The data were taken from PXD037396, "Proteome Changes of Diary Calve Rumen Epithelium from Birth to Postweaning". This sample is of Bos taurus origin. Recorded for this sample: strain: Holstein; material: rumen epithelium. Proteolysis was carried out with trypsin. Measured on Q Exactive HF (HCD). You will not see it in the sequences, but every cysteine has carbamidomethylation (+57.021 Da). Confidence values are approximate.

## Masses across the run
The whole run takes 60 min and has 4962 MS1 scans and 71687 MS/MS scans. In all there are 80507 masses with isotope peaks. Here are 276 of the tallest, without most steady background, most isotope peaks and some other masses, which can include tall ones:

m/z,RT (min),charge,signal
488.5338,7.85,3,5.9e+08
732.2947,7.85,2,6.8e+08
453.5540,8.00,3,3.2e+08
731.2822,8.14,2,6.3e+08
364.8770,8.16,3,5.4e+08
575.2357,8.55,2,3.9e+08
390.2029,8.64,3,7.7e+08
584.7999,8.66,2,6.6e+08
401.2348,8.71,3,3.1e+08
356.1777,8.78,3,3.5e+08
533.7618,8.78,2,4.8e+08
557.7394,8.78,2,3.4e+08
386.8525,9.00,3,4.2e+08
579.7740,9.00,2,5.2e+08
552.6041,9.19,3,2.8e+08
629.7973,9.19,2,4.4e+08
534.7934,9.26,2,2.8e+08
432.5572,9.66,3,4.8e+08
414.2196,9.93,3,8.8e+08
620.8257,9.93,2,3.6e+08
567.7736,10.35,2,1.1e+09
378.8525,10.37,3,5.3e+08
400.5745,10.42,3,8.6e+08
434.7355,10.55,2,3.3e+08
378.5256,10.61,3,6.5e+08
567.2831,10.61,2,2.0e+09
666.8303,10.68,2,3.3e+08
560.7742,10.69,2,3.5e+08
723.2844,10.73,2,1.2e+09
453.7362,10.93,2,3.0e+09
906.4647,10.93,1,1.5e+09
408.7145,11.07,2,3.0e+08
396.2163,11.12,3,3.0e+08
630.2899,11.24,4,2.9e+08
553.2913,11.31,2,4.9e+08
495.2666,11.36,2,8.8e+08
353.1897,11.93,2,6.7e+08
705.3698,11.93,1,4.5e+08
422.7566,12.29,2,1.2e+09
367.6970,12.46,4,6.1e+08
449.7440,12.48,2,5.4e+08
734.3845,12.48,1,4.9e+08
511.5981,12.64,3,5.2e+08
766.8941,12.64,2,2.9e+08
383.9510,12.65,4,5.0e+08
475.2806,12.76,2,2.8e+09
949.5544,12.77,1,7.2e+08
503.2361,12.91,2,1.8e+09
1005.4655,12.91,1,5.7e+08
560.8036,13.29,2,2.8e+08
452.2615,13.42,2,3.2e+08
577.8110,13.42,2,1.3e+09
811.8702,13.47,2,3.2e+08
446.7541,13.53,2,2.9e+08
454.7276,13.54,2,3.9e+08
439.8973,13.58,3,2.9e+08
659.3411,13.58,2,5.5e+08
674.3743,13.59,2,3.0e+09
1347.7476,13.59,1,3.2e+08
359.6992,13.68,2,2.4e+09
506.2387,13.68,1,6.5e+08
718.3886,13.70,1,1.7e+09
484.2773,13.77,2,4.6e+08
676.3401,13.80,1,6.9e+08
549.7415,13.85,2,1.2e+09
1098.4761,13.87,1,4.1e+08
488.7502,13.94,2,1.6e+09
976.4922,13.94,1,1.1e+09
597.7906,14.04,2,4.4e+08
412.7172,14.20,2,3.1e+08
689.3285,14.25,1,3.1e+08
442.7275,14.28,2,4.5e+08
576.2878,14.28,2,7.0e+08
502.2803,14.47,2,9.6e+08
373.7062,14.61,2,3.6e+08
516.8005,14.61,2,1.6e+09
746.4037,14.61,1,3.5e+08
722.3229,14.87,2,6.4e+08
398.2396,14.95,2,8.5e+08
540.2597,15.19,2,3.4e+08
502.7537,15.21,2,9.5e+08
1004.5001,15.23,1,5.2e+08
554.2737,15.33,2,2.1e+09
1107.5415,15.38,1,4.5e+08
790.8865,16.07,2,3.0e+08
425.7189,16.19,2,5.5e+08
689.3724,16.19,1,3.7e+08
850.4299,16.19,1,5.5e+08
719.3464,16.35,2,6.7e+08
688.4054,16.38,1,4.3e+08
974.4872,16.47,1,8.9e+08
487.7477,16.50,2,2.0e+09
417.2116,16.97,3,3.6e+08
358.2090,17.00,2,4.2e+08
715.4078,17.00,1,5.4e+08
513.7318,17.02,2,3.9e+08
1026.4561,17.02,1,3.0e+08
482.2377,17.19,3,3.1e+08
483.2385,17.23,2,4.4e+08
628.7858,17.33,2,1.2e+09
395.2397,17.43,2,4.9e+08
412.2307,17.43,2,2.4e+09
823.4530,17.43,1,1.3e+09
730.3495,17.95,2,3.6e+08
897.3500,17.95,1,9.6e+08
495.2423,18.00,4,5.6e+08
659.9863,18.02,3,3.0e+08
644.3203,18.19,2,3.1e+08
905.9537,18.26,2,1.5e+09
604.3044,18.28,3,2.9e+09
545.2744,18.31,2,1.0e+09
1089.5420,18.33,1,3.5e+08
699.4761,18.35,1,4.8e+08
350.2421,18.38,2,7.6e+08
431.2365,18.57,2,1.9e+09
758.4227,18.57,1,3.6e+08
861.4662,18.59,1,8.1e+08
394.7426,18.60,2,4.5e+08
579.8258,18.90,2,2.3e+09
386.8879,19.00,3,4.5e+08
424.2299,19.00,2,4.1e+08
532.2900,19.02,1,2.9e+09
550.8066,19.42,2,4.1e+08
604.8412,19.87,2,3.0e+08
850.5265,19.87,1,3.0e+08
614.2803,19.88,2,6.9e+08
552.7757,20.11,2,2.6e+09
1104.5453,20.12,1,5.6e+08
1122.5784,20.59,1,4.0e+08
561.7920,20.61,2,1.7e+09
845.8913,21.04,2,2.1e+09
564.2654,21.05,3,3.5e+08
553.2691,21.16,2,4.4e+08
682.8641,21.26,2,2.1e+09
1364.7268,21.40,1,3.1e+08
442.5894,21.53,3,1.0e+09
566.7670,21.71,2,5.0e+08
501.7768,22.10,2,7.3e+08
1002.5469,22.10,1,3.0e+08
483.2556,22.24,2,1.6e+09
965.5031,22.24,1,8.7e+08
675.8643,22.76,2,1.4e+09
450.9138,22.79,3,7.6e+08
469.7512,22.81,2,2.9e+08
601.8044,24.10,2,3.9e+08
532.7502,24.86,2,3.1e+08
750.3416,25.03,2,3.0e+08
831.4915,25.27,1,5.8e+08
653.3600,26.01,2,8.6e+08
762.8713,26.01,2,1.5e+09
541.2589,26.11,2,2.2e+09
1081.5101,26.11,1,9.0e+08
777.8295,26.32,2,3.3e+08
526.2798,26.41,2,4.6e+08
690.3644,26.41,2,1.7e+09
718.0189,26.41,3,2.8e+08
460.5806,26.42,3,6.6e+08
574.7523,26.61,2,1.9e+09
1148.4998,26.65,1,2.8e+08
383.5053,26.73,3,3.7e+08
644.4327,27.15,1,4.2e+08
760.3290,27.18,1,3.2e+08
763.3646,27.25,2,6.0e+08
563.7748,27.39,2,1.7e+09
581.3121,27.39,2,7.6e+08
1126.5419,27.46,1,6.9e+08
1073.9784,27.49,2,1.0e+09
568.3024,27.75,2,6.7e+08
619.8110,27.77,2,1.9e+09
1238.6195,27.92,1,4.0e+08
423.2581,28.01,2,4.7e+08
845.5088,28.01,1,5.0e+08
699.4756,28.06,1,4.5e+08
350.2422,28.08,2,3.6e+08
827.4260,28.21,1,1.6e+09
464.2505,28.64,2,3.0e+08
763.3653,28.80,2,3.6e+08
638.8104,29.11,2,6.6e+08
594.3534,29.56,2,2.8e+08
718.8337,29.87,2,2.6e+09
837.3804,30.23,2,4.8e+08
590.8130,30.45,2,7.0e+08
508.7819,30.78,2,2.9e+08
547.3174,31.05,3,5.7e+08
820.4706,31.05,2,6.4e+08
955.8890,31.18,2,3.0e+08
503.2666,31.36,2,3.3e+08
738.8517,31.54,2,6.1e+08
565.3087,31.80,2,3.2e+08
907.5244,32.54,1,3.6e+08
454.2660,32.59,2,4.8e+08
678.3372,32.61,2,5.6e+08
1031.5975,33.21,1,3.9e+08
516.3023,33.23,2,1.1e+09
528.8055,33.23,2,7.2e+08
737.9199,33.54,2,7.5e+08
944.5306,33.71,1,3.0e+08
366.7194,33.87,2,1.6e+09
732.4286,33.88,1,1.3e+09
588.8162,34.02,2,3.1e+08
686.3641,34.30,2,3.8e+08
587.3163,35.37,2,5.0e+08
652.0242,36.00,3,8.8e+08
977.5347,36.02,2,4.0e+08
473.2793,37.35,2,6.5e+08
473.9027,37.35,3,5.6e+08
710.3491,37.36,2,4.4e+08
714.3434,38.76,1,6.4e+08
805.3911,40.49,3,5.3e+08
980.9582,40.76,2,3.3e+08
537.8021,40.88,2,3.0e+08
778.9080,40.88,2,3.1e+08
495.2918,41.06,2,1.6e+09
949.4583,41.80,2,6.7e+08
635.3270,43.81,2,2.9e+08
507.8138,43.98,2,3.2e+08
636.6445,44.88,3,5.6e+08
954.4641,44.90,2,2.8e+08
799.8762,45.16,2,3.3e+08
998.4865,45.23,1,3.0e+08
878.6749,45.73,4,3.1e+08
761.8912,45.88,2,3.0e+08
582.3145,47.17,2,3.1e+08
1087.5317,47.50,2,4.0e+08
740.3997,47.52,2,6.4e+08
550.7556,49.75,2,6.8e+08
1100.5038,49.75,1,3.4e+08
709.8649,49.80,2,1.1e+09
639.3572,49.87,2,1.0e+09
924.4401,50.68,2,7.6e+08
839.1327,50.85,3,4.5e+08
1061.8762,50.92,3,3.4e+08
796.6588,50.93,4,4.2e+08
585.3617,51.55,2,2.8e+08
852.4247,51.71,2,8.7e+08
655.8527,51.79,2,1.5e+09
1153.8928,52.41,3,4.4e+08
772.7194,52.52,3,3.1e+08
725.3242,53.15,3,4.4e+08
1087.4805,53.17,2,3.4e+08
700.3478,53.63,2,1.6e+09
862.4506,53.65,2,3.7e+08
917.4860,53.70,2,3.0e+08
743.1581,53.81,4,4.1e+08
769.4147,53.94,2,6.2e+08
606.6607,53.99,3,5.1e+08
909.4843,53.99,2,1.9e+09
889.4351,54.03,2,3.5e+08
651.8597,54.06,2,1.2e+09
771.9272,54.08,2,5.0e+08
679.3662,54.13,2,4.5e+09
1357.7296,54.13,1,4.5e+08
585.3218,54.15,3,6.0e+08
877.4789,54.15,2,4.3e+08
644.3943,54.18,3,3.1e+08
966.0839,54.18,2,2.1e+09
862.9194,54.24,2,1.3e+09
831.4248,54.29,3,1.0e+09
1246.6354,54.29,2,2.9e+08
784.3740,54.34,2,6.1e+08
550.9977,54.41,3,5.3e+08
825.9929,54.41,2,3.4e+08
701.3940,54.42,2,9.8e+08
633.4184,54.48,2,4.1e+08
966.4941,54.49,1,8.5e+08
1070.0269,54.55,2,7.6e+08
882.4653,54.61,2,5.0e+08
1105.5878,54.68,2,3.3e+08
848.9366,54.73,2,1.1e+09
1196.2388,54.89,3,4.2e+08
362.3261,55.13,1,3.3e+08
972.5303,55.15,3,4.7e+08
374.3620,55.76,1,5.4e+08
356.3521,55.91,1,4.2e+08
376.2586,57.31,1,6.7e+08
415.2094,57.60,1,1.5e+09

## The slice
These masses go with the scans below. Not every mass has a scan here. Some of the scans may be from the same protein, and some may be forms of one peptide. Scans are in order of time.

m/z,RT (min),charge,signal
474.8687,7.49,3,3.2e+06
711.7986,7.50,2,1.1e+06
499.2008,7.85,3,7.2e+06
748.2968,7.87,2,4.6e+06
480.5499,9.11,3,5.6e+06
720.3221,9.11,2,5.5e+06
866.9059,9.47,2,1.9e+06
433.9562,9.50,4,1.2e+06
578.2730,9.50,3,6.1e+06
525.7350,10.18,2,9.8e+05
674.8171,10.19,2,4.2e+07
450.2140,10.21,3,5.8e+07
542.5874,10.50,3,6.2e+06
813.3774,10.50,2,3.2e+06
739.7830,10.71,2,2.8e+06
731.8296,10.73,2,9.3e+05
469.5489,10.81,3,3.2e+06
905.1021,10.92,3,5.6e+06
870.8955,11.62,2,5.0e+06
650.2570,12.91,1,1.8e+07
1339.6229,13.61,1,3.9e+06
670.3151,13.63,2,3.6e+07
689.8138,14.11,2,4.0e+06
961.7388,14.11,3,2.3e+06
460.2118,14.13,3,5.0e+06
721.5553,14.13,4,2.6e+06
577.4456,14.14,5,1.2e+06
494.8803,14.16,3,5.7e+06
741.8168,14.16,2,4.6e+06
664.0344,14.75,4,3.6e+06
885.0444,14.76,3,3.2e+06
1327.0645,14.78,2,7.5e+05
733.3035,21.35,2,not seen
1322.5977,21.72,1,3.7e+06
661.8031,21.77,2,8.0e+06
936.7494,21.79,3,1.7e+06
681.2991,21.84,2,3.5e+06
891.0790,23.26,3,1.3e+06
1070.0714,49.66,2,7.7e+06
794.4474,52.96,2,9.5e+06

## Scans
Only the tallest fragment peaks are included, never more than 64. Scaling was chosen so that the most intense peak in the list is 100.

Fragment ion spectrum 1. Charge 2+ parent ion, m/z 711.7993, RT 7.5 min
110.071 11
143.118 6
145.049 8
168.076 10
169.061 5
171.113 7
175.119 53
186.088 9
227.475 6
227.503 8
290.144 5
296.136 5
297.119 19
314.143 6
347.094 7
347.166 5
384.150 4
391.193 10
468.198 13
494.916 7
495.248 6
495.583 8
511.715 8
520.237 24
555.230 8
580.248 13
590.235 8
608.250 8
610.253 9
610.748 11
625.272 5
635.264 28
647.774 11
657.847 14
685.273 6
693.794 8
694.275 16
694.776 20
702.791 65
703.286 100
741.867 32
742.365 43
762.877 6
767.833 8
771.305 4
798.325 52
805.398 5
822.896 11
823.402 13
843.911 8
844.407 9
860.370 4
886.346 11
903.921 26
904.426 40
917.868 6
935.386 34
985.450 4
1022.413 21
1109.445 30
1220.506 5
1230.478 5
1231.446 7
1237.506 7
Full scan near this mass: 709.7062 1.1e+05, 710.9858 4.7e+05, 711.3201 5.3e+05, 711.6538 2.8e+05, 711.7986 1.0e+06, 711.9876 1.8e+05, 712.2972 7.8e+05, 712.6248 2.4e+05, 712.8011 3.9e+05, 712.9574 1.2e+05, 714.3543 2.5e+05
Identified fragments: imm. H = 110.071, b2-H2O = 168.076, b2-NH3 = 169.061, y1 = 175.119, b2 = 186.088, y2 = 290.144, b3-H2O = 296.136, b3-NH3 = 297.119, b3 = 314.143, b4-NH3 = 384.150, y3 = 391.193, y7++ = 468.198, y8++ = 511.715, y4 = 520.237, y9++ = 555.230, b6-NH3 = 608.250, y10-H2O++ = 610.253, y10-NH3++ = 610.748, b6 = 625.272, y5 = 635.264, y11++ = 647.774, parent-H2O++ = 702.791, parent-NH3++ = 703.286, b7-NH3 = 771.305, y6 = 798.325, b8-NH3 = 886.346, y7 = 935.386, y8 = 1022.413, y9 = 1109.445, b11-H2O = 1230.478, b11-NH3 = 1231.446, y10 = 1237.506
Candidate: QGQSSHYDETDR
Confidence: 0.99
Close rivals: none found

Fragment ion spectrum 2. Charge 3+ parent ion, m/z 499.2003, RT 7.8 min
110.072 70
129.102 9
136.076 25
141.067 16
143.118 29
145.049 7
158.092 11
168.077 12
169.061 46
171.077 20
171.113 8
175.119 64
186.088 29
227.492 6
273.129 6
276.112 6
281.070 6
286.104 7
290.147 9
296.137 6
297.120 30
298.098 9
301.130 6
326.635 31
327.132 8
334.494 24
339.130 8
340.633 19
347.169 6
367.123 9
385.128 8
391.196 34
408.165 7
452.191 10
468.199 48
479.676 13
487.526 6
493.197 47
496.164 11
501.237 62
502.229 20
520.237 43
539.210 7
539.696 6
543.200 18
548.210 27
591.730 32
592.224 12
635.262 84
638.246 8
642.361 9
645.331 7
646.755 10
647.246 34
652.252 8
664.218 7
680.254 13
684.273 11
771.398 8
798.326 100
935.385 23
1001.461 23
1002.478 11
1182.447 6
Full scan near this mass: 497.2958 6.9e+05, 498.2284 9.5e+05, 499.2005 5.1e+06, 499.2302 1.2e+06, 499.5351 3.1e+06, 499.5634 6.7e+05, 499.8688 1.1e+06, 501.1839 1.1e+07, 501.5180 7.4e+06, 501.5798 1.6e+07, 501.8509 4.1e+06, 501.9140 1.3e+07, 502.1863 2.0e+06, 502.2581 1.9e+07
Identified fragments: imm. H = 110.072, imm. Y = 136.076, a2 = 158.092, b2-H2O = 168.077, b2-NH3 = 169.061, y1 = 175.119, b2 = 186.088, y2 = 290.147, b3-H2O = 296.137, b3-NH3 = 297.120, int. CH = 298.098, int. HY = 301.130, b6-H2O++ = 340.633, int. SCH = 385.128, y3 = 391.196, y7++ = 468.199, b8-H2O++ = 479.676, parent-H2O+++ = 493.197, y4-H2O = 502.229, y4 = 520.237, y8-H2O++ = 539.210, y8-NH3++ = 539.696, b5-H2O = 543.200, y8++ = 548.210, y9++ = 591.730, y5 = 635.262, y10-H2O++ = 646.755, y10-NH3++ = 647.246, b6-H2O = 680.254, y11++ = 684.273, y6 = 798.326, y7 = 935.385, y9 = 1182.447
Candidate: QGQSCHYDETDR
Confidence: 0.99
Close rivals: none found

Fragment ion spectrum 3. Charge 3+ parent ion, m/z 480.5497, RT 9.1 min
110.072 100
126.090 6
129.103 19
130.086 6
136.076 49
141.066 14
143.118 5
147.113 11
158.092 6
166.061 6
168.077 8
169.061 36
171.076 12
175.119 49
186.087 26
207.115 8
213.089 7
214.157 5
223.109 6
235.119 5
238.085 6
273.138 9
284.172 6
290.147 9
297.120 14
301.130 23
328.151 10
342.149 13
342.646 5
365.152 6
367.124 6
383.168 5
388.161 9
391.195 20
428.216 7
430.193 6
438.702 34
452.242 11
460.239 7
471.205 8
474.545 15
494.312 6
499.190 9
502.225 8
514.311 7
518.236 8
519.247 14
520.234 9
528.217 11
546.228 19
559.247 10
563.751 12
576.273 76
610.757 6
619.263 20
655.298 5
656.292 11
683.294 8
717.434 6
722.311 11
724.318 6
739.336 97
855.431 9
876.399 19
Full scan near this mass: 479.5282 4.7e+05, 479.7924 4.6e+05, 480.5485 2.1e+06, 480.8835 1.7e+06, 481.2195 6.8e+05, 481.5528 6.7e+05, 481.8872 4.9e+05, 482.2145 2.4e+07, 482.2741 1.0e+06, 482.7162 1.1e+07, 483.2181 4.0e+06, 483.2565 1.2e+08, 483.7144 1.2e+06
Identified fragments: imm. H = 110.072, imm. Y = 136.076, a2 = 158.092, b2-H2O = 168.077, b2-NH3 = 169.061, y1 = 175.119, b2 = 186.087, y2 = 290.147, b3-NH3 = 297.120, int. YH = 301.130, b6-H2O++ = 342.149, b4-H2O = 383.168, int. SYH = 388.161, y3 = 391.195, y7-NH3++ = 430.193, y7++ = 438.702, parent-H2O+++ = 474.545, y4-NH3 = 502.225, y4 = 519.247, y8++ = 520.234, b5-H2O = 546.228, y5-NH3 = 559.247, y9++ = 563.751, y5 = 576.273, y10-NH3++ = 619.263, y11++ = 656.292, b6-H2O = 683.294, y6-NH3 = 722.311, y6 = 739.336, y7 = 876.399
Candidate: QGQSYHYGQTDR
Confidence: 0.99
Close rivals: none found

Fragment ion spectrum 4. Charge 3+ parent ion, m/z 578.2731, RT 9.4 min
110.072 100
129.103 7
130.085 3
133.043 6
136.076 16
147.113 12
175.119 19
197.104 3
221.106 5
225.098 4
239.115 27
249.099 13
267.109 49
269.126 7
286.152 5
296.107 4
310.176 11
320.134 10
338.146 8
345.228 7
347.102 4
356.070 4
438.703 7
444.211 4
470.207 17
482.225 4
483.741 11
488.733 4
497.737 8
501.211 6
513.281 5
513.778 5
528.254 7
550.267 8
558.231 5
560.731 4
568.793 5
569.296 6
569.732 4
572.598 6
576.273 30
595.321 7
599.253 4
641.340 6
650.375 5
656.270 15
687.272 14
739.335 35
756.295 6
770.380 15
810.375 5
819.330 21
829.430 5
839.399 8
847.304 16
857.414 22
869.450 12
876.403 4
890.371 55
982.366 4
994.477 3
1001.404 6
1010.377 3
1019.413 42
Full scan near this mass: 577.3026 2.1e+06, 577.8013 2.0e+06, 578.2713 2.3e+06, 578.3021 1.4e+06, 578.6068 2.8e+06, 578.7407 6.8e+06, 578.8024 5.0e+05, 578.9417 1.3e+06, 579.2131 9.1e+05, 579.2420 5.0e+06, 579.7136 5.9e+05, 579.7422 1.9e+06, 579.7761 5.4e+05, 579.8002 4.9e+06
Identified fragments: imm. H = 110.072, imm. Y = 136.076, y1 = 175.119, y7++ = 438.703, y8++ = 482.225, b8-H2O++ = 488.733, b8++ = 497.737, b4 = 528.254, parent-NH3+++ = 572.598, y5 = 576.273, b5 = 641.340, y6 = 739.335, b6 = 770.380, b7-H2O = 839.399, b7 = 857.414, y7 = 876.403, b8 = 994.477
Candidate: NRQELESHYGQTDR
Confidence: 0.99
Close rivals: none found
Likely co-fragmented peptide: HEAYGECYK [z=2] - y1 = 147.113, b2 = 267.109, y2 = 310.176, b3 = 338.146, y3 = 470.207, b4 = 501.211, b5 = 558.231, y4 = 599.253, y5 = 656.270, b6 = 687.272, b7 = 847.304, y7 = 890.371, y8 = 1019.413

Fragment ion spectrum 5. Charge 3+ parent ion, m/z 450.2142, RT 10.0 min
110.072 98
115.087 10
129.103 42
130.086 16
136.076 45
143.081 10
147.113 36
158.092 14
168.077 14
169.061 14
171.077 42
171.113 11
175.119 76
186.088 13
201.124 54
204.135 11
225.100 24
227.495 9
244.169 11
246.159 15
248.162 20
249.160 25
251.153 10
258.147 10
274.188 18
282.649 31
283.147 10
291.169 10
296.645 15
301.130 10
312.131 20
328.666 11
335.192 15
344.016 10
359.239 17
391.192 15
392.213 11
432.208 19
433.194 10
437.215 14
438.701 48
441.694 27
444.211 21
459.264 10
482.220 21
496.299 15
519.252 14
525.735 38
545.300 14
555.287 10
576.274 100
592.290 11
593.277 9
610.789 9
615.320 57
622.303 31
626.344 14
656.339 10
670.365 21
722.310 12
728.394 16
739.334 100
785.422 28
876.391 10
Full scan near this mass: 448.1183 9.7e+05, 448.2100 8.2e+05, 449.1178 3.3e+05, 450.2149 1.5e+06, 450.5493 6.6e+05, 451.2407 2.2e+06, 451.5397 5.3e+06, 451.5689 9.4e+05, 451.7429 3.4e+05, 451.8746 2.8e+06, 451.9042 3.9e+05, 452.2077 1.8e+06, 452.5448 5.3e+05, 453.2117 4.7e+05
Identified fragments: imm. H = 110.072, imm. Y = 136.076, a2 = 158.092, b2-H2O = 168.077, b2-NH3 = 169.061, int. GL = 171.113, y1 = 175.119, b2 = 186.088, int. LS = 201.124, int. SH = 225.100, int. GLS = 258.147, b6-H2O++ = 296.645, int. HY = 301.130, int. SSH = 312.131, y3 = 391.192, y7++ = 438.701, parent-H2O+++ = 444.211, y8++ = 482.220, y4 = 519.252, y9++ = 525.735, y5 = 576.274, b6-H2O = 592.290, b6-NH3 = 593.277, y11++ = 610.789, y6-NH3 = 722.310, y6 = 739.334, y7 = 876.391
Candidate: QGLSSHYGQTDR
Confidence: 0.99
Close rivals: none found

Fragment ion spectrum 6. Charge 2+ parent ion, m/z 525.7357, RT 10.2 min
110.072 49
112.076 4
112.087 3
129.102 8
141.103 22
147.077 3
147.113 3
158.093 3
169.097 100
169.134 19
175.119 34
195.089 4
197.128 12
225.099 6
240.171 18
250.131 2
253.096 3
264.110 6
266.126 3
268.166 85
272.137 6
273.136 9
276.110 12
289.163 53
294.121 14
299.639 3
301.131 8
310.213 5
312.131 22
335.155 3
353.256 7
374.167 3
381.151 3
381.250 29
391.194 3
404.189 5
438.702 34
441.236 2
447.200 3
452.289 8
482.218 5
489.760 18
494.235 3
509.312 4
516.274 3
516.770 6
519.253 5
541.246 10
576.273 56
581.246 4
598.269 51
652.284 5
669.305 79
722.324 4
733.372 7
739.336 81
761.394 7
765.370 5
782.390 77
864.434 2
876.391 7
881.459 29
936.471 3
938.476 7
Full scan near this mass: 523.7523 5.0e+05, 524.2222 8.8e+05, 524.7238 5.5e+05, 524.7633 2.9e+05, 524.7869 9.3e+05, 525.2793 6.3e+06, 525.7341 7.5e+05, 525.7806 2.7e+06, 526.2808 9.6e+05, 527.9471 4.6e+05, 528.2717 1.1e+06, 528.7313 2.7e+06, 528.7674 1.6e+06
Relative to scan 5, the neutral mass is about 298.16 Da lighter. The peaks in common include scan 5's y1, y3, y4, y5, y6, y7, y7++ and y8++.
Identified fragments: imm. H = 110.072, imm. R-NH3 = 112.087, a2 = 147.077, y1-NH3 = 158.093, y1 = 175.119, y2-H2O = 272.137, b3-H2O = 294.121, b3 = 312.131, y3-NH3 = 374.167, y3 = 391.194, y7++ = 438.702, y8++ = 482.218, y4 = 519.253, y5 = 576.273, y6 = 739.336, y7 = 876.391
Candidate: SSHYGQTDR
Confidence: 0.99
Close rivals: none found

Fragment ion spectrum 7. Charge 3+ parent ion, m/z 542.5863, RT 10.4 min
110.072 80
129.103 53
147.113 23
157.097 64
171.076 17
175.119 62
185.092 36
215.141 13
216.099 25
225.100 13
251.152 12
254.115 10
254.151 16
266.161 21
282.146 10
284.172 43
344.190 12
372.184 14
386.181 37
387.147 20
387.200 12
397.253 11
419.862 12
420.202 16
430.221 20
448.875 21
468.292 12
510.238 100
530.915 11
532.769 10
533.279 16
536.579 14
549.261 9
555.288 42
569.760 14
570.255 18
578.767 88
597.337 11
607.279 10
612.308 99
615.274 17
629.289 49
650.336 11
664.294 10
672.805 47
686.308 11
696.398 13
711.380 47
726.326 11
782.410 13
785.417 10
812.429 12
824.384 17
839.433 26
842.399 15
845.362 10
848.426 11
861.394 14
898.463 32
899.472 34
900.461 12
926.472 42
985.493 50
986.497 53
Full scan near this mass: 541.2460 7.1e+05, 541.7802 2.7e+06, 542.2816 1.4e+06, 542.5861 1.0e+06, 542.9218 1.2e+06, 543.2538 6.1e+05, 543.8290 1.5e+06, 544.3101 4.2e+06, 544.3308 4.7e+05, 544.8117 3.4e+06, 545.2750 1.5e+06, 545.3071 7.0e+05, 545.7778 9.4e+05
Identified fragments: imm. H = 110.072, y1 = 175.119, a3 = 254.151, b3 = 282.146, y3 = 387.200, y7++ = 430.221, y11+++ = 448.875, y8++ = 510.238, parent-H2O+++ = 536.579, y9-H2O++ = 569.760, y9-NH3++ = 570.255, y9++ = 578.767, b6 = 607.279, y10++ = 629.289, y11-NH3++ = 664.294, y11++ = 672.805, b13++ = 726.326, y7-NH3 = 842.399
Candidate: [-17.0265]-QGLSTHCSQTRPDR
Confidence: 0.99
Close rivals: none found

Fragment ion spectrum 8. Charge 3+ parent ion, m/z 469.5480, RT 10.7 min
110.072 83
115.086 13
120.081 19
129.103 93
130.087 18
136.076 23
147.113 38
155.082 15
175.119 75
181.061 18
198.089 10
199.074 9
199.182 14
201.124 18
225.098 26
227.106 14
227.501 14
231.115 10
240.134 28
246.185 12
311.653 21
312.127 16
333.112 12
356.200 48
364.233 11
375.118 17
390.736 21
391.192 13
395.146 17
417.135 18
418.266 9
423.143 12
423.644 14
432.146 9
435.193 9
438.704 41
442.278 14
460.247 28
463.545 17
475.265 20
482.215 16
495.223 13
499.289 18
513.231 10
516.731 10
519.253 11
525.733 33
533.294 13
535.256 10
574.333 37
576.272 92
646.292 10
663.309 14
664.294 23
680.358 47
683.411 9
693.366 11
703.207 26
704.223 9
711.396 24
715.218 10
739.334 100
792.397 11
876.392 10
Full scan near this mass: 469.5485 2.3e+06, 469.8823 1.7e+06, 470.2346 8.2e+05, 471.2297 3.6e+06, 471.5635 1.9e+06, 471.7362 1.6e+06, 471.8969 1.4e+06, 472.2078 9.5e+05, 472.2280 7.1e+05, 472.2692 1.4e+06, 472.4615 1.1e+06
Compared with scan 6, the neutral mass is about 356.17 Da heavier. Shared peaks include scan 6's y1, y3, y4, y5, y6, y7, y7++ and y8++.
Identified fragments: imm. H = 110.072, imm. Y = 136.076, y1 = 175.119, int. SSH = 312.127, y3 = 391.192, y7++ = 438.704, parent-H2O+++ = 463.545, y8++ = 482.215, b5-H2O = 513.231, y9-H2O++ = 516.731, y4 = 519.253, y9++ = 525.733, y5 = 576.272, y6 = 739.334, y7 = 876.392
Candidate: QDLSSHYGQTDR
Confidence: 0.99
Close rivals: none found

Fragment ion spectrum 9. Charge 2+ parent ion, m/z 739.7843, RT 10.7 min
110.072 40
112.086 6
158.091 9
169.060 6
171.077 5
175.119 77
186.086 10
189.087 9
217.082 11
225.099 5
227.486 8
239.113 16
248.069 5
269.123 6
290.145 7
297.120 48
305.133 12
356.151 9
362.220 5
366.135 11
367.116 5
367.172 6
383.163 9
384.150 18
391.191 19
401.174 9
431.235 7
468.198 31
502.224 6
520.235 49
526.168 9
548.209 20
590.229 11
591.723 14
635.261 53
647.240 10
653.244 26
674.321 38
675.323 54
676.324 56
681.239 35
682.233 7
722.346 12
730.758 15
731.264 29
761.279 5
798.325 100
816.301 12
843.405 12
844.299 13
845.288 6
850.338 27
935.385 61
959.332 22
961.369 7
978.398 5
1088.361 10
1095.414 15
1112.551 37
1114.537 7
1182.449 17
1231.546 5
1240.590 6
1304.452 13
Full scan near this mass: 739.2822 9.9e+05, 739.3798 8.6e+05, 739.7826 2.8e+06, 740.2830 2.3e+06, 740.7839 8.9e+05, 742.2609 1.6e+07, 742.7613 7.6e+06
Compared with scan 2, the neutral mass is about 17.03 Da lighter. Shared peaks include that scan's y4, y5, y6, y7, y7++, y8++, y9 and y9++. Shifted by that mass: scan 2's b2 to 169.060.
Identified fragments: imm. H = 110.072, imm. R-NH3 = 112.086, y1-NH3 = 158.091, b2 = 169.060, y1 = 175.119, int. GQ = 186.086, int. TD-CO = 189.087, int. TD = 217.082, int. SC = 248.069, a3 = 269.123, y2 = 290.145, b3 = 297.120, b4-H2O = 366.135, b4 = 384.150, y3 = 391.191, y7++ = 468.198, y4-H2O = 502.224, y4 = 520.235, b5-H2O = 526.168, y8++ = 548.209, y9++ = 591.723, y5 = 635.261, y10-NH3++ = 647.240, a6 = 653.244, b6 = 681.239, parent-NH3++ = 731.264, y6 = 798.325, b7 = 844.299, y7 = 935.385, b8 = 959.332, b9 = 1088.361, y8 = 1095.414, y9 = 1182.449, b11 = 1304.452
Candidate: [-17.0265]-QGQSCHYDETDR
Confidence: 0.99
Close rivals: none found

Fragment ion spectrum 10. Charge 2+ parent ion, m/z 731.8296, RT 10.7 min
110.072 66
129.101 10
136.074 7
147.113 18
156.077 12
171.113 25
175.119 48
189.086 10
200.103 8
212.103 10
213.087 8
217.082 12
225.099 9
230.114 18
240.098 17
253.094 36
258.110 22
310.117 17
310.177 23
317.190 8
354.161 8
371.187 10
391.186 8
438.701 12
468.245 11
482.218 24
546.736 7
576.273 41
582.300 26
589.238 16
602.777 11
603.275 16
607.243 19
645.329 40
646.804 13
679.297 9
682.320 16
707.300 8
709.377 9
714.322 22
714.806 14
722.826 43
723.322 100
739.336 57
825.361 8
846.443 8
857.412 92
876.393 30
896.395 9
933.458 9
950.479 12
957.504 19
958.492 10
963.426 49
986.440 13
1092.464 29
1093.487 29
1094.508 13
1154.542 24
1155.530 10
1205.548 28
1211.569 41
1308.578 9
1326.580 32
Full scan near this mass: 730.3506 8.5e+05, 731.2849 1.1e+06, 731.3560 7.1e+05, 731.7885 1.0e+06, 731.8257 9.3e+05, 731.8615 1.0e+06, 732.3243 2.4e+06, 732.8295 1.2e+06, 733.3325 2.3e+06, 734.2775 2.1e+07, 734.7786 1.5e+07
Compared with scan 4, the neutral mass is about 270.15 Da lighter. Recurring here: scan 4's y1, y5, y6, y7, y7++ and y8++. Shifted by that mass: that scan's b5 to 371.187 (b3 here).
Identified fragments: imm. H = 110.072, imm. Y = 136.074, y1 = 175.119, int. ES-CO = 189.086, int. ES = 217.082, int. SH = 225.099, a2 = 230.114, b2-H2O = 240.098, b2 = 258.110, b3-NH3 = 354.161, b3 = 371.187, y3 = 391.186, y7++ = 438.701, y8++ = 482.218, y9++ = 546.736, y5 = 576.273, y10++ = 603.275, b6-NH3 = 707.300, parent-H2O++ = 722.826, parent-NH3++ = 723.322, y6 = 739.336, y7 = 876.393, y8 = 963.426, y9 = 1092.464, y10 = 1205.548
Candidate: QELESHYGQTDR
Confidence: 0.99
Close rivals: none found

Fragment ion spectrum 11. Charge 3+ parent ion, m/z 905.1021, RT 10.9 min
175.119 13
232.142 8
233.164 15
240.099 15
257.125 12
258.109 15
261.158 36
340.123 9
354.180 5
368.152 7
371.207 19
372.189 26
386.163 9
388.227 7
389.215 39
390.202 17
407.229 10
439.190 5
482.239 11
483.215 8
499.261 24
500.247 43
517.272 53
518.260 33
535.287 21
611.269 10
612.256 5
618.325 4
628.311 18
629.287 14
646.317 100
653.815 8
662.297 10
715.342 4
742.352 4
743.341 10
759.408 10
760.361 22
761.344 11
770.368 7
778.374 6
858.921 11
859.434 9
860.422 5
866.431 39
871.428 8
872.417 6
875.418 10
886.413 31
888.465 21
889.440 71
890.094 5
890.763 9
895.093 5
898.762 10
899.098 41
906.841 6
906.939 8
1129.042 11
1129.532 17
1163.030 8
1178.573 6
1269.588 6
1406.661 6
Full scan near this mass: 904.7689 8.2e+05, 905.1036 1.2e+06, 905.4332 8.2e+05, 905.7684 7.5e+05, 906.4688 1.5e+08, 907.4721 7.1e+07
Identified fragments: y1 = 175.119, b3 = 340.123, y3-NH3 = 371.207, y3 = 388.227, b4 = 439.190, y4-H2O = 499.261, y4-NH3 = 500.247, y4 = 517.272, y5-NH3 = 628.311, b12++ = 653.815, y15++ = 858.921, parent-H2O+++ = 898.762, parent-NH3+++ = 899.098, y20-NH3++ = 1129.042, b21++ = 1163.030, y21-NH3++ = 1178.573, b23++ = 1269.588, y12 = 1406.661
Candidate: DSHVEQSGRPGRPSQYTQGQEVNR isolated at M+1
Confidence: 0.90
Close rivals: none found

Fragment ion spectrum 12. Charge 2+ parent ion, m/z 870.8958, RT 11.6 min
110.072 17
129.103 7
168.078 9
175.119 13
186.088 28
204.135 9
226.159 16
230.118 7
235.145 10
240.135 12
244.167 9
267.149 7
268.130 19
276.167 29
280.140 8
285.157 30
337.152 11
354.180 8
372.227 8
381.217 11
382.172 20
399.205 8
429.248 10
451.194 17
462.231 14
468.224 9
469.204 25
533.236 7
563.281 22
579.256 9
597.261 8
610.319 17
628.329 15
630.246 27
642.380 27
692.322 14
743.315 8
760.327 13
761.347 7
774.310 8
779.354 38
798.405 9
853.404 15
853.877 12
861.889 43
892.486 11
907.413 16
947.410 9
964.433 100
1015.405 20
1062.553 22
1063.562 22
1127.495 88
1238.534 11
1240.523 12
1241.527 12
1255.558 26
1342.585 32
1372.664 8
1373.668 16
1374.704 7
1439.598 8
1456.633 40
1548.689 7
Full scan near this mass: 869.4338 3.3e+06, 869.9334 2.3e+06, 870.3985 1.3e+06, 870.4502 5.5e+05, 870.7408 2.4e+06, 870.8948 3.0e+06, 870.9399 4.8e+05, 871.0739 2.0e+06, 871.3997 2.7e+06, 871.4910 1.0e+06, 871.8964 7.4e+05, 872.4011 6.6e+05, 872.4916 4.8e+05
Identified fragments: b2-H2O = 168.078, y1 = 175.119, b2 = 186.088, b3-H2O = 267.149, b3-NH3 = 268.130, y2 = 276.167, b3 = 285.157, b4-NH3 = 382.172, y4 = 462.231, b5-H2O = 468.224, b5-NH3 = 469.204, y5 = 563.281, b6-NH3 = 597.261, y6 = 692.322, b7-NH3 = 760.327, y7-H2O = 761.347, y7 = 779.354, parent-H2O++ = 861.889, y8 = 907.413, y9-NH3 = 947.410, y9 = 964.433, y10 = 1127.495, y11-NH3 = 1238.534, y11 = 1255.558, y12 = 1342.585, y13-NH3 = 1439.598, y13 = 1456.633
Candidate: QGVNSQYGQSETGETR
Confidence: 0.99
Close rivals: none found

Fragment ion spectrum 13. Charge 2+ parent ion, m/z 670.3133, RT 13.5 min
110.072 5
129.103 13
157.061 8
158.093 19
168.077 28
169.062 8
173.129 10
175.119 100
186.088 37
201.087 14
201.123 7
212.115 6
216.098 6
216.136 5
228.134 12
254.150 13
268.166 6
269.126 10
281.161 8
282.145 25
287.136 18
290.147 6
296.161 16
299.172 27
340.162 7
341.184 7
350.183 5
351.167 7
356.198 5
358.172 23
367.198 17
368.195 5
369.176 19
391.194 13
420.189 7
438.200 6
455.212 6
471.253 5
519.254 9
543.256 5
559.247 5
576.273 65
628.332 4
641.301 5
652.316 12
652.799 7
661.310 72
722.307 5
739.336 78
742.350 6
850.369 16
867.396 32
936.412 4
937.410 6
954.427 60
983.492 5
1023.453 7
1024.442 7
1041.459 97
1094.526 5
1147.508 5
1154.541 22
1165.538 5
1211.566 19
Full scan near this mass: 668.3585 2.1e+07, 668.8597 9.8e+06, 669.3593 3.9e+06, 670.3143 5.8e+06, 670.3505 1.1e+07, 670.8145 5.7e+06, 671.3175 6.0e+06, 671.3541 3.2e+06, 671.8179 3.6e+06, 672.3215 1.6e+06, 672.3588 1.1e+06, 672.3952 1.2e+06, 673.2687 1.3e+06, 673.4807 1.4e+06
Identified fragments: a2 = 158.093, b2-H2O = 168.077, b2-NH3 = 169.062, int. LS-CO = 173.129, y1 = 175.119, b2 = 186.088, int. LS = 201.123, int. SQ = 216.098, int. GQT-H2O = 269.126, b3-H2O = 281.161, b3-NH3 = 282.145, int. GQT = 287.136, y2 = 290.147, b3 = 299.172, b4-H2O = 368.195, b4-NH3 = 369.176, y3 = 391.194, y4 = 519.254, y5-NH3 = 559.247, y5 = 576.273, parent-H2O++ = 661.310, y6-NH3 = 722.307, y6 = 739.336, y7-NH3 = 850.369, y7 = 867.396, y8-H2O = 936.412, y8-NH3 = 937.410, y8 = 954.427, y9-H2O = 1023.453, y9-NH3 = 1024.442, y9 = 1041.459, b11-H2O = 1147.508, y10 = 1154.541, y11 = 1211.566
Candidate: QGLSSQYGQTDR
Confidence: 0.99
Close rivals: none found

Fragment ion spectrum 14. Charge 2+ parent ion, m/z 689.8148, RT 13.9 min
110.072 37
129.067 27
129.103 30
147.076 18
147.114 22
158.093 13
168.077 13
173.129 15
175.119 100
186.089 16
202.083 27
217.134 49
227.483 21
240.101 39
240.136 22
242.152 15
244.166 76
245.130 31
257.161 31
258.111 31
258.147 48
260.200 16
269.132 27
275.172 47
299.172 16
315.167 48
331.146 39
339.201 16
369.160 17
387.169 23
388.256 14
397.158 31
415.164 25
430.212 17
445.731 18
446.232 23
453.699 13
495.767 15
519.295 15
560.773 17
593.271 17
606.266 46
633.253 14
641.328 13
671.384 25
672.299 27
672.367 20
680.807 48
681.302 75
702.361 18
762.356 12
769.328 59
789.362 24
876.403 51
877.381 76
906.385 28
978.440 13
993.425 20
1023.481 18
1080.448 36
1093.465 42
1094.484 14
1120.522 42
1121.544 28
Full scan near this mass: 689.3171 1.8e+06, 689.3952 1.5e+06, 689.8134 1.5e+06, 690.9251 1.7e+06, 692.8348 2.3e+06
Identified fragments: imm. H = 110.072, a2 = 158.093, b2-H2O = 168.077, y1 = 175.119, b2 = 186.089, int. GLS-H2O = 240.136, int. GLS = 258.147, b3 = 299.172, y7++ = 453.699, b6-NH3 = 593.271, y5 = 606.266, parent-H2O++ = 680.807, parent-NH3++ = 681.302, y6 = 769.328, y7 = 906.385, y8 = 993.425, y9 = 1080.448
Candidate: QGLSSHYGQMDR
Confidence: 0.99
Close rivals: none found

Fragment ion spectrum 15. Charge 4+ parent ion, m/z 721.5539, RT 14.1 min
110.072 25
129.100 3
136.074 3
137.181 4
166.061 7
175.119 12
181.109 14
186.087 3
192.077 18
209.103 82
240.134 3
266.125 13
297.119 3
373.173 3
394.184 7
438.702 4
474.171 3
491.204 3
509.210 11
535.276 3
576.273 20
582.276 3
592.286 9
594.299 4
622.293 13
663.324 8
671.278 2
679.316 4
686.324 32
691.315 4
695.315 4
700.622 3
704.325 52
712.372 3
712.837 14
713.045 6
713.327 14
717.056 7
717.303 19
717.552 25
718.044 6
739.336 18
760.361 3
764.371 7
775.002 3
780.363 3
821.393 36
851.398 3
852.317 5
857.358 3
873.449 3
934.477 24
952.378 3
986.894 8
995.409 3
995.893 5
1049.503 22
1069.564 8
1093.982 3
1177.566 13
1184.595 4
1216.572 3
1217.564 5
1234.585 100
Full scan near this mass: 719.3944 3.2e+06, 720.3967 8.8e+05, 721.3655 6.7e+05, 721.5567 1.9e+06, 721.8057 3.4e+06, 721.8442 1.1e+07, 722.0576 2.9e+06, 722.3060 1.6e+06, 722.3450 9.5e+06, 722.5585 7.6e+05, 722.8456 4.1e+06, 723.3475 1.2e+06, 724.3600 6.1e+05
Compared with scan 8, the neutral mass is about 1476.56 Da heavier. The peaks in common include scan 8's y1, y5, y6 and y7++.
Identified fragments: imm. H = 110.072, imm. Y = 136.074, y1 = 175.119, b2 = 186.087, b3-NH3 = 297.119, y7++ = 438.702, y5 = 576.273, y10++ = 582.276, parent-H2O++++ = 717.056, parent-NH3++++ = 717.303, parent-NH3++++ isotope = 717.552, y6 = 739.336, y19+++ = 775.002, b14-NH3++ = 852.317, y21+++ = 857.358, b16-NH3++ = 952.378, b17-H2O++ = 995.409, b17-NH3++ = 995.893
Candidate: QGQSCHYDETDRQDLSSHYGQTDR
Confidence: 0.90
Close rivals: none found

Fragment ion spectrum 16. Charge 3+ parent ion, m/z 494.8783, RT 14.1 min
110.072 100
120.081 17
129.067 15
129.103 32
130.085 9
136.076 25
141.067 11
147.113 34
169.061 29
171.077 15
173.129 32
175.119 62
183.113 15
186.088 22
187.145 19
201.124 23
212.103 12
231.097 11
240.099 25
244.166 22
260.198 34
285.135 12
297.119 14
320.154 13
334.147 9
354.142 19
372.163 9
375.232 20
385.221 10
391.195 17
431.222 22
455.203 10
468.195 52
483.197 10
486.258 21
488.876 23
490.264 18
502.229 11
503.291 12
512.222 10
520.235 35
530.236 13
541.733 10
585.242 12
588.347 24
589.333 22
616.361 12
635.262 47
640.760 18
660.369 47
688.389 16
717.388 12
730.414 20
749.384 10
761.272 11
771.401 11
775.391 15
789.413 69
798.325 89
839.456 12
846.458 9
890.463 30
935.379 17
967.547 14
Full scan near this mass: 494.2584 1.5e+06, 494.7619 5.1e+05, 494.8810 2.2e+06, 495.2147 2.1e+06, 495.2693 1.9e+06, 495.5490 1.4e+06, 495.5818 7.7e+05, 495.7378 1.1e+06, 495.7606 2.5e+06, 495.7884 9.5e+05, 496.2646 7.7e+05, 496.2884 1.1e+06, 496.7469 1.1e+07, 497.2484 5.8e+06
Identified fragments: imm. H = 110.072, imm. F = 120.081, imm. Y = 136.076, b2-NH3 = 169.061, y1 = 175.119, b2 = 186.088, int. ET = 231.097, int. FH = 285.135, b3-NH3 = 297.119, b6-H2O++ = 334.147, int. SFH = 372.163, y3 = 391.195, y7++ = 468.195, parent-H2O+++ = 488.876, y4-H2O = 502.229, y4 = 520.235, b5-H2O = 530.236, y8++ = 541.733, y9++ = 585.242, y5 = 635.262, y10-NH3++ = 640.760, y6 = 798.325, y7 = 935.379
Candidate: QGQSFHYDETDR
Confidence: 0.99
Close rivals: none found

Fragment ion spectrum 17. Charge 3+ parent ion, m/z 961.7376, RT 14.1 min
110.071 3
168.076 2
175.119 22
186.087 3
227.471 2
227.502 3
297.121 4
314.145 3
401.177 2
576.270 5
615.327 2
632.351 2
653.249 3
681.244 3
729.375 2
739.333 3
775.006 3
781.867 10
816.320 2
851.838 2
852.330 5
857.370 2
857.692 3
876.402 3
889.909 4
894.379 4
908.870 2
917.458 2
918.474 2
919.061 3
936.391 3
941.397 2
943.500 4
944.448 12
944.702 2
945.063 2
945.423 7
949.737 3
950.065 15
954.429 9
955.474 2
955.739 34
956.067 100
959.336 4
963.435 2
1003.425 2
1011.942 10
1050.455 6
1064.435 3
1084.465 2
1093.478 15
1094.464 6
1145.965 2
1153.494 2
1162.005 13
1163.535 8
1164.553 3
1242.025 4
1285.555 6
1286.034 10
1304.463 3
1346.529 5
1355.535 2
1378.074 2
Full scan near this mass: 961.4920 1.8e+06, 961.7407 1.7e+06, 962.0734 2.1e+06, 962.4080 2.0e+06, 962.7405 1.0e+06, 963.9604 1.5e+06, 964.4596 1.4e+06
The same neutral mass as scan 15, at another charge and at about the same time. The peaks in common include scan 15's b2, y1, y5 and y6.
Identified fragments: imm. H = 110.071, b2-H2O = 168.076, y1 = 175.119, b2 = 186.087, b3-NH3 = 297.121, b3 = 314.145, b4 = 401.177, y5 = 576.270, b6-NH3 = 681.244, y6 = 739.333, y13++ = 781.867, b14-H2O++ = 851.838, b14-NH3++ = 852.330, y7 = 876.402, y15++ = 889.909, b15-NH3++ = 908.870, y8-H2O = 945.423, y16++ = 954.429, parent-H2O+++ = 955.739, parent-NH3+++ = 956.067, b8-NH3 = 959.336, y8 = 963.435, y17-NH3++ = 1003.425, y17++ = 1011.942, y9 = 1050.455, b18-NH3++ = 1064.435, y18-H2O++ = 1084.465, y18++ = 1093.478, b19-NH3++ = 1145.965, y19-NH3++ = 1153.494, y19++ = 1162.005, y10 = 1163.535, y20++ = 1242.025, y21++ = 1285.555, b11-NH3 = 1304.463, b23-NH3++ = 1346.529, y23++ = 1378.074
Candidate: QGQSCHYDETDRQDLSSHYGQTDR
Confidence: 0.99
Close rivals: none found

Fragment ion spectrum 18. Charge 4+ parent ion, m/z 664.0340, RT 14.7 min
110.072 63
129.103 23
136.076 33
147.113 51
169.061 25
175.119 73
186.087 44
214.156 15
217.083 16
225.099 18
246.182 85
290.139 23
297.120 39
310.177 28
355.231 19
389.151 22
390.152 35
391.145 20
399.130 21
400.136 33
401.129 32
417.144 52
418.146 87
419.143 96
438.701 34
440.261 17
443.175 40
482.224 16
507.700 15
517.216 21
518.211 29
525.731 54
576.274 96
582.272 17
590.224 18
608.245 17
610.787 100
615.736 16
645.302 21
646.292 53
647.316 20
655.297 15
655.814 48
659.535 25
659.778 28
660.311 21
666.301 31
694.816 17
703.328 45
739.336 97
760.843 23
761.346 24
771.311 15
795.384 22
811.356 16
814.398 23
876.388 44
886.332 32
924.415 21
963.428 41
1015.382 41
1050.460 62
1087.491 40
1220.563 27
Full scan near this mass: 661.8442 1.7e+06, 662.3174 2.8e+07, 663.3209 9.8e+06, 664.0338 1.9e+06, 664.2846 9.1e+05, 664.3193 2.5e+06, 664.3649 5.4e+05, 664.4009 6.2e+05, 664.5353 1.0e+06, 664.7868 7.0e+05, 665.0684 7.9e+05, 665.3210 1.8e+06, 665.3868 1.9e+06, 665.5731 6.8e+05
Compared with scan 5, the neutral mass is about 1304.49 Da heavier. Shared peaks include that scan's y1, y5, y6, y7, y7++, y8++, y9++ and y11++.
Identified fragments: imm. H = 110.072, imm. Y = 136.076, b2-NH3 = 169.061, y1 = 175.119, b2 = 186.087, int. TD = 217.083, int. SH = 225.099, b3-NH3 = 297.120, y7++ = 438.701, b8-H2O++ = 443.175, y8++ = 482.224, b9-H2O++ = 507.700, y9-NH3++ = 517.216, y9++ = 525.731, y5 = 576.274, y10++ = 582.272, b6-NH3 = 608.245, y11++ = 610.787, b11-H2O++ = 615.736, parent-H2O++++ = 659.535, parent-NH3++++ = 659.778, y12-NH3++ = 666.301, y13-NH3++ = 694.816, y13++ = 703.328, y6 = 739.336, y14++ = 760.843, y14++ isotope = 761.346, b7-NH3 = 771.311, y15++ = 811.356, y7 = 876.388, b8-NH3 = 886.332, y8 = 963.428, b9-NH3 = 1015.382, y9 = 1050.460, y11 = 1220.563
Candidate: QGQSSHYDETDGQGLSSHYGQTDR
Confidence: 0.99
Close rivals: none found

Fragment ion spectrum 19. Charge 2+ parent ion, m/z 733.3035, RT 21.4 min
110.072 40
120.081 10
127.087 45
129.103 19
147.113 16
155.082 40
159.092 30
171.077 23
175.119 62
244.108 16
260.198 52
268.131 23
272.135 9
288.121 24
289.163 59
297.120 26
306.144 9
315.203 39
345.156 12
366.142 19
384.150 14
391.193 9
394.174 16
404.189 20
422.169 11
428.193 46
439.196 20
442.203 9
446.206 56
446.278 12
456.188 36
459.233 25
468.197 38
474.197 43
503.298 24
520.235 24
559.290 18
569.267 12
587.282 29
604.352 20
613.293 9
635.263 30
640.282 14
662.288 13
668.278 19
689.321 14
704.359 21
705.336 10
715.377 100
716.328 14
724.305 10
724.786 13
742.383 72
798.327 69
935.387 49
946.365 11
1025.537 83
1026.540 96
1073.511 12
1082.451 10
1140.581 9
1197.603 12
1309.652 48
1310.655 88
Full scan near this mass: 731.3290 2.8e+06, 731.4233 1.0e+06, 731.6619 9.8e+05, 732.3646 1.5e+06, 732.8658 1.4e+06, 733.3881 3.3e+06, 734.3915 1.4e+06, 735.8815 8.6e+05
Against scan 16, the neutral mass is about 17.02 Da lighter. The peaks in common include that scan's y1, y3, y4, y5, y6, y7 and y7++.
Identified fragments: imm. H = 110.072, imm. F = 120.081, y1 = 175.119, y2-H2O = 272.135, b3 = 297.120, b4-H2O = 366.142, b4 = 384.150, y3 = 391.193, y7++ = 468.197, y4 = 520.235, y5 = 635.263, a6 = 640.282, b6 = 668.278, parent-H2O++ = 724.305, parent-NH3++ = 724.786, y6 = 798.327, y7 = 935.387, b8 = 946.365, y8 = 1082.451
Candidate: [-17.0265]-QGQSFHYDETDR
Confidence: 0.99
Close rivals: none found

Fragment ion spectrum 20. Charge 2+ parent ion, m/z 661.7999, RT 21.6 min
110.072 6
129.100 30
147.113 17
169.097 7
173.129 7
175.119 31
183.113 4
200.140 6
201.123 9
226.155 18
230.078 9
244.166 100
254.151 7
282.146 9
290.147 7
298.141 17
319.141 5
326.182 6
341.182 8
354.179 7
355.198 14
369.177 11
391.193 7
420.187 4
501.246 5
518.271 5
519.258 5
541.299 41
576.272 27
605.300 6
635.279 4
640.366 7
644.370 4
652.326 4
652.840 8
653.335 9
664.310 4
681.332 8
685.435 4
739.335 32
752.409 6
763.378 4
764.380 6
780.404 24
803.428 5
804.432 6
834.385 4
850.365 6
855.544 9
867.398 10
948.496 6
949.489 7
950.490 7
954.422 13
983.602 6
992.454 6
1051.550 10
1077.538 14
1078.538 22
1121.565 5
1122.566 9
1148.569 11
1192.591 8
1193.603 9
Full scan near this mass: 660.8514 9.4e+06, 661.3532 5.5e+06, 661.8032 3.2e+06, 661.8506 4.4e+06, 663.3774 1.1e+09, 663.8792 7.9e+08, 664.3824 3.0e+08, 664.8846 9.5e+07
Against scan 13, the neutral mass is about 17.03 Da lighter. Shared peaks include that scan's y1, y2, y3, y4, y5, y6, y7 and y8. Moved by the same mass: scan 13's b3 to 282.146.
Identified fragments: y1 = 175.119, a3 = 254.151, b3 = 282.146, y2 = 290.147, a4 = 341.182, b4 = 369.177, y3 = 391.193, y4-H2O = 501.246, y4 = 519.258, y5 = 576.272, y6 = 739.335, y7-NH3 = 850.365, y7 = 867.398, y8 = 954.422
Candidate: [-17.0265]-QGLSSQYGQTDR
Confidence: 0.99
Close rivals: none found

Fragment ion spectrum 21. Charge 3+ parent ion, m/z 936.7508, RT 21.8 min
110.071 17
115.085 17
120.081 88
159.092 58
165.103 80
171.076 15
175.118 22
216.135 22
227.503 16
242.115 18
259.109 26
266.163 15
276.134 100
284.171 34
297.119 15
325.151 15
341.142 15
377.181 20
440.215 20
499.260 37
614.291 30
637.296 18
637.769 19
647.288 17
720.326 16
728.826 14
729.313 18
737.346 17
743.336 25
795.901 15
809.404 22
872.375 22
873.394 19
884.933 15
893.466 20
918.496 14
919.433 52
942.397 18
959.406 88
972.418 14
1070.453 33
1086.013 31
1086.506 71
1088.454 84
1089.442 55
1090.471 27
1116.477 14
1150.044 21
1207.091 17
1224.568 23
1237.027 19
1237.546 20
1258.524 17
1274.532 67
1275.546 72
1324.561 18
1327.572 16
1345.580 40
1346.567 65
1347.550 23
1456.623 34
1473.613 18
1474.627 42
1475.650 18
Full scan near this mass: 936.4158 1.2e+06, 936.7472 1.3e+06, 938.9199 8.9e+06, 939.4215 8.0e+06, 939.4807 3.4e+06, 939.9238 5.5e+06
Identified fragments: imm. H = 110.071, imm. F = 120.081, imm. W = 159.092, b2-NH3 = 259.109, y2-H2O = 266.163, b2 = 276.134, y2 = 284.171, b3 = 377.181, y4 = 499.260, y5 = 614.291, y10++ = 637.769, y6 = 743.336, y7 = 872.375, y8-NH3 = 942.397, y8 = 959.406, y9-H2O = 1070.453, y9 = 1088.454, b9 = 1090.471, y10 = 1274.532, y10 isotope = 1275.546, y11-H2O = 1327.572, y11 = 1345.580, y12-NH3 = 1456.623, y12 = 1473.613, y12 isotope = 1474.627
Candidate: FQTREGQQN[+0.9840]SRQAWESEEDSQHK isolated at M+2
Confidence: 0.25
Close rivals: FQTREGQQNSRQAWESEEDSQHK isolated at M+3, probability 0.20; FQTREGQQNSRQ[+0.9840]AWESEEDSQHK isolated at M+2, probability 0.15; FQTREGQQ[+0.9840]NSRQAWESEEDSQHK isolated at M+2, probability 0.15

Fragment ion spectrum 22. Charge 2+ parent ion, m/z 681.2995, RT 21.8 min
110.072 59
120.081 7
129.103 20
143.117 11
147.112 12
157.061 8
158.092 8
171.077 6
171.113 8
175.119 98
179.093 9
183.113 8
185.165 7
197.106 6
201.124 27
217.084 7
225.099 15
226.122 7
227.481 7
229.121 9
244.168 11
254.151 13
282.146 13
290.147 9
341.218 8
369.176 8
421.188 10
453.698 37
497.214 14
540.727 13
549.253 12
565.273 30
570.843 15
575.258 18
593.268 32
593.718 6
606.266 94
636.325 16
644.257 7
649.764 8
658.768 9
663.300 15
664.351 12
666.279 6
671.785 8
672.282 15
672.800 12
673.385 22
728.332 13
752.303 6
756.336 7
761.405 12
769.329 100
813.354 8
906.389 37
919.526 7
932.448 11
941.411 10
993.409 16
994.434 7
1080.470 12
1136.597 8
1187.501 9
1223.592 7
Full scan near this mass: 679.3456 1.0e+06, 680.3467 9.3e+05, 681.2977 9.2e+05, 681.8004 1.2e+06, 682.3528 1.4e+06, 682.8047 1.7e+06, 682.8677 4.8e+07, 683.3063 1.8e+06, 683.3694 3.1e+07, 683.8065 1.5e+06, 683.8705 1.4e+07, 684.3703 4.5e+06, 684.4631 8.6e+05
Against scan 14, the neutral mass is about 17.03 Da lighter. Shared peaks include scan 14's y1, y5, y6, y7, y7++, y8 and y9. Shifted by that mass: that scan's b3 to 282.146.
Identified fragments: imm. H = 110.072, int. GL-CO = 143.117, y1-NH3 = 158.092, int. GL = 171.113, y1 = 175.119, int. LS-H2O = 183.113, int. LS = 201.124, int. SH = 225.099, a3 = 254.151, b3 = 282.146, y2 = 290.147, b4 = 369.176, y3 = 421.188, y7++ = 453.698, y8++ = 497.214, y9++ = 540.727, y4 = 549.253, a6 = 565.273, b6-H2O = 575.258, b6 = 593.268, y5 = 606.266, parent-H2O++ = 672.282, a7 = 728.332, y6-NH3 = 752.303, b7 = 756.336, y6 = 769.329, b8 = 813.354, y7 = 906.389, b9 = 941.411, y8 = 993.409, y9 = 1080.470
Candidate: [-17.0265]-QGLSSHYGQMDR
Confidence: 0.99
Close rivals: none found

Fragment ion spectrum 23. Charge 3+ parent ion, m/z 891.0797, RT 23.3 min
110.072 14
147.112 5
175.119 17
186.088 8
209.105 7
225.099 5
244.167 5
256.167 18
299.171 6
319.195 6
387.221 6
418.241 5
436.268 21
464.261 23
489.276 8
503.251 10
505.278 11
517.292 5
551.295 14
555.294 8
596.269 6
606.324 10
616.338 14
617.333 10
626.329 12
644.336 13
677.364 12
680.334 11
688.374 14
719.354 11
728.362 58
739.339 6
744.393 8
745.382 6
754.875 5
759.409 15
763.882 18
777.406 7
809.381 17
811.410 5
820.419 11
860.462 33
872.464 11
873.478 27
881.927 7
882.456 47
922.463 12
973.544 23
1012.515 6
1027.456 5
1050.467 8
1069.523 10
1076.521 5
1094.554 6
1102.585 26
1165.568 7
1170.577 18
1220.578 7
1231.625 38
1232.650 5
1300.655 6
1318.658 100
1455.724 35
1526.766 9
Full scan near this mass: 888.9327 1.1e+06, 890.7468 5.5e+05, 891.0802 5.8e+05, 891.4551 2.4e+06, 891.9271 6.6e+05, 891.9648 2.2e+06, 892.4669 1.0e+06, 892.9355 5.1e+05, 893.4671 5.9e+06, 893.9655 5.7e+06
Identified fragments: imm. H = 110.072, y1 = 175.119, b2 = 186.088, b3 = 299.171, y6 = 739.339, y11 = 1220.578
Candidate: QGLSSQYGQTDRQGLSSHYGQTDR isolated at M+2
Confidence: 0.40
Close rivals: QGLSSQYGQTDRQ[+0.9840]GLSSHYGQTDR isolated at M+1, probability 0.15; QGLSSQYGQ[+0.9840]TDRQGLSSHYGQTDR isolated at M+1, probability 0.15; QGLSSQ[+0.9840]YGQTDRQGLSSHYGQTDR isolated at M+1, probability 0.10

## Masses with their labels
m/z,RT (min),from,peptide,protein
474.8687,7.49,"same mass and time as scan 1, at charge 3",QGQSSHYDETDR,RPTN
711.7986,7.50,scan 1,QGQSSHYDETDR,RPTN
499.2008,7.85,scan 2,QGQSCHYDETDR,RPTN
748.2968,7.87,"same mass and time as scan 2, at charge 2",QGQSCHYDETDR,RPTN
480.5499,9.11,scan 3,QGQSYHYGQTDR,RPTN
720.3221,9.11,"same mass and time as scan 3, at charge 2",QGQSYHYGQTDR,RPTN
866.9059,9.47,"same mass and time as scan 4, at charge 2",NRQELESHYGQTDR,RPTN
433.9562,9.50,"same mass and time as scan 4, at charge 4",NRQELESHYGQTDR,RPTN
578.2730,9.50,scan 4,NRQELESHYGQTDR,RPTN
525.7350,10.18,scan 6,SSHYGQTDR,RPTN
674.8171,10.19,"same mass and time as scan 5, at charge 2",QGLSSHYGQTDR,RPTN
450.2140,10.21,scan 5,QGLSSHYGQTDR,RPTN
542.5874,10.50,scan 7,[-17.0265]-QGLSTHCSQTRPDR,RPTN
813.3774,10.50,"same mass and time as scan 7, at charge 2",[-17.0265]-QGLSTHCSQTRPDR,RPTN
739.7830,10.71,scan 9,[-17.0265]-QGQSCHYDETDR,RPTN
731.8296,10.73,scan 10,QELESHYGQTDR,RPTN
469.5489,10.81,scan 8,QDLSSHYGQTDR,RPTN
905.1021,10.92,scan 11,DSHVEQSGRPGRPSQYTQGQEVNR isolated at M+1,RPTN
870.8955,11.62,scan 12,QGVNSQYGQSETGETR,RPTN
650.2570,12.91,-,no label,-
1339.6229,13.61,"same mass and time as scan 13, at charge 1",QGLSSQYGQTDR,RPTN
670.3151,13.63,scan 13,QGLSSQYGQTDR,RPTN
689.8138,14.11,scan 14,QGLSSHYGQMDR,RPTN
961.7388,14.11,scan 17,QGQSCHYDETDRQDLSSHYGQTDR,RPTN
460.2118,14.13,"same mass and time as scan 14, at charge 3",QGLSSHYGQMDR,RPTN
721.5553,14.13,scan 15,QGQSCHYDETDRQDLSSHYGQTDR,RPTN
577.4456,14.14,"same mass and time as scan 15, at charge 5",QGQSCHYDETDRQDLSSHYGQTDR,RPTN
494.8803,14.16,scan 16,QGQSFHYDETDR,RPTN
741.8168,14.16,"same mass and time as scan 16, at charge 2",QGQSFHYDETDR,RPTN
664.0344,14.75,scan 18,QGQSSHYDETDGQGLSSHYGQTDR,RPTN
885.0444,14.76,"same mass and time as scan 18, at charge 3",QGQSSHYDETDGQGLSSHYGQTDR,RPTN
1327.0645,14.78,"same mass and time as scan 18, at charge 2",QGQSSHYDETDGQGLSSHYGQTDR,RPTN
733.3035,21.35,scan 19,[-17.0265]-QGQSFHYDETDR,RPTN
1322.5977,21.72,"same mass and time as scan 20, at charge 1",[-17.0265]-QGLSSQYGQTDR,RPTN
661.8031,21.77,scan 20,[-17.0265]-QGLSSQYGQTDR,RPTN
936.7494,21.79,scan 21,FQTREGQQN[+0.9840]SRQAWESEEDSQHK isolated at M+2 (only a guess),"RPTN, if the peptide is right"
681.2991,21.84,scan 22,[-17.0265]-QGLSSHYGQMDR,RPTN
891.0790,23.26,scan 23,QGLSSQYGQTDRQGLSSHYGQTDR isolated at M+2 (only a guess),"RPTN, if the peptide is right"
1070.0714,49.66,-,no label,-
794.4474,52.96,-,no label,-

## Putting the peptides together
- Scans 1, 2, 3, 4, 5, 6, 7, 8, 9, 10, 11, 12, 13, 14, 15, 16, 17, 18, 19, 20 and 22: 16 peptides of Repetin (RPTN, A0A3Q1M4I0). These scans cover residues 280-319, 323-355, 368-379, 452-463, 500-511, 560-571, 596-619, 632-655, 668-679, 764-779 and 793-816 of its 1236 residues. Scans 21 and 23 may belong here too.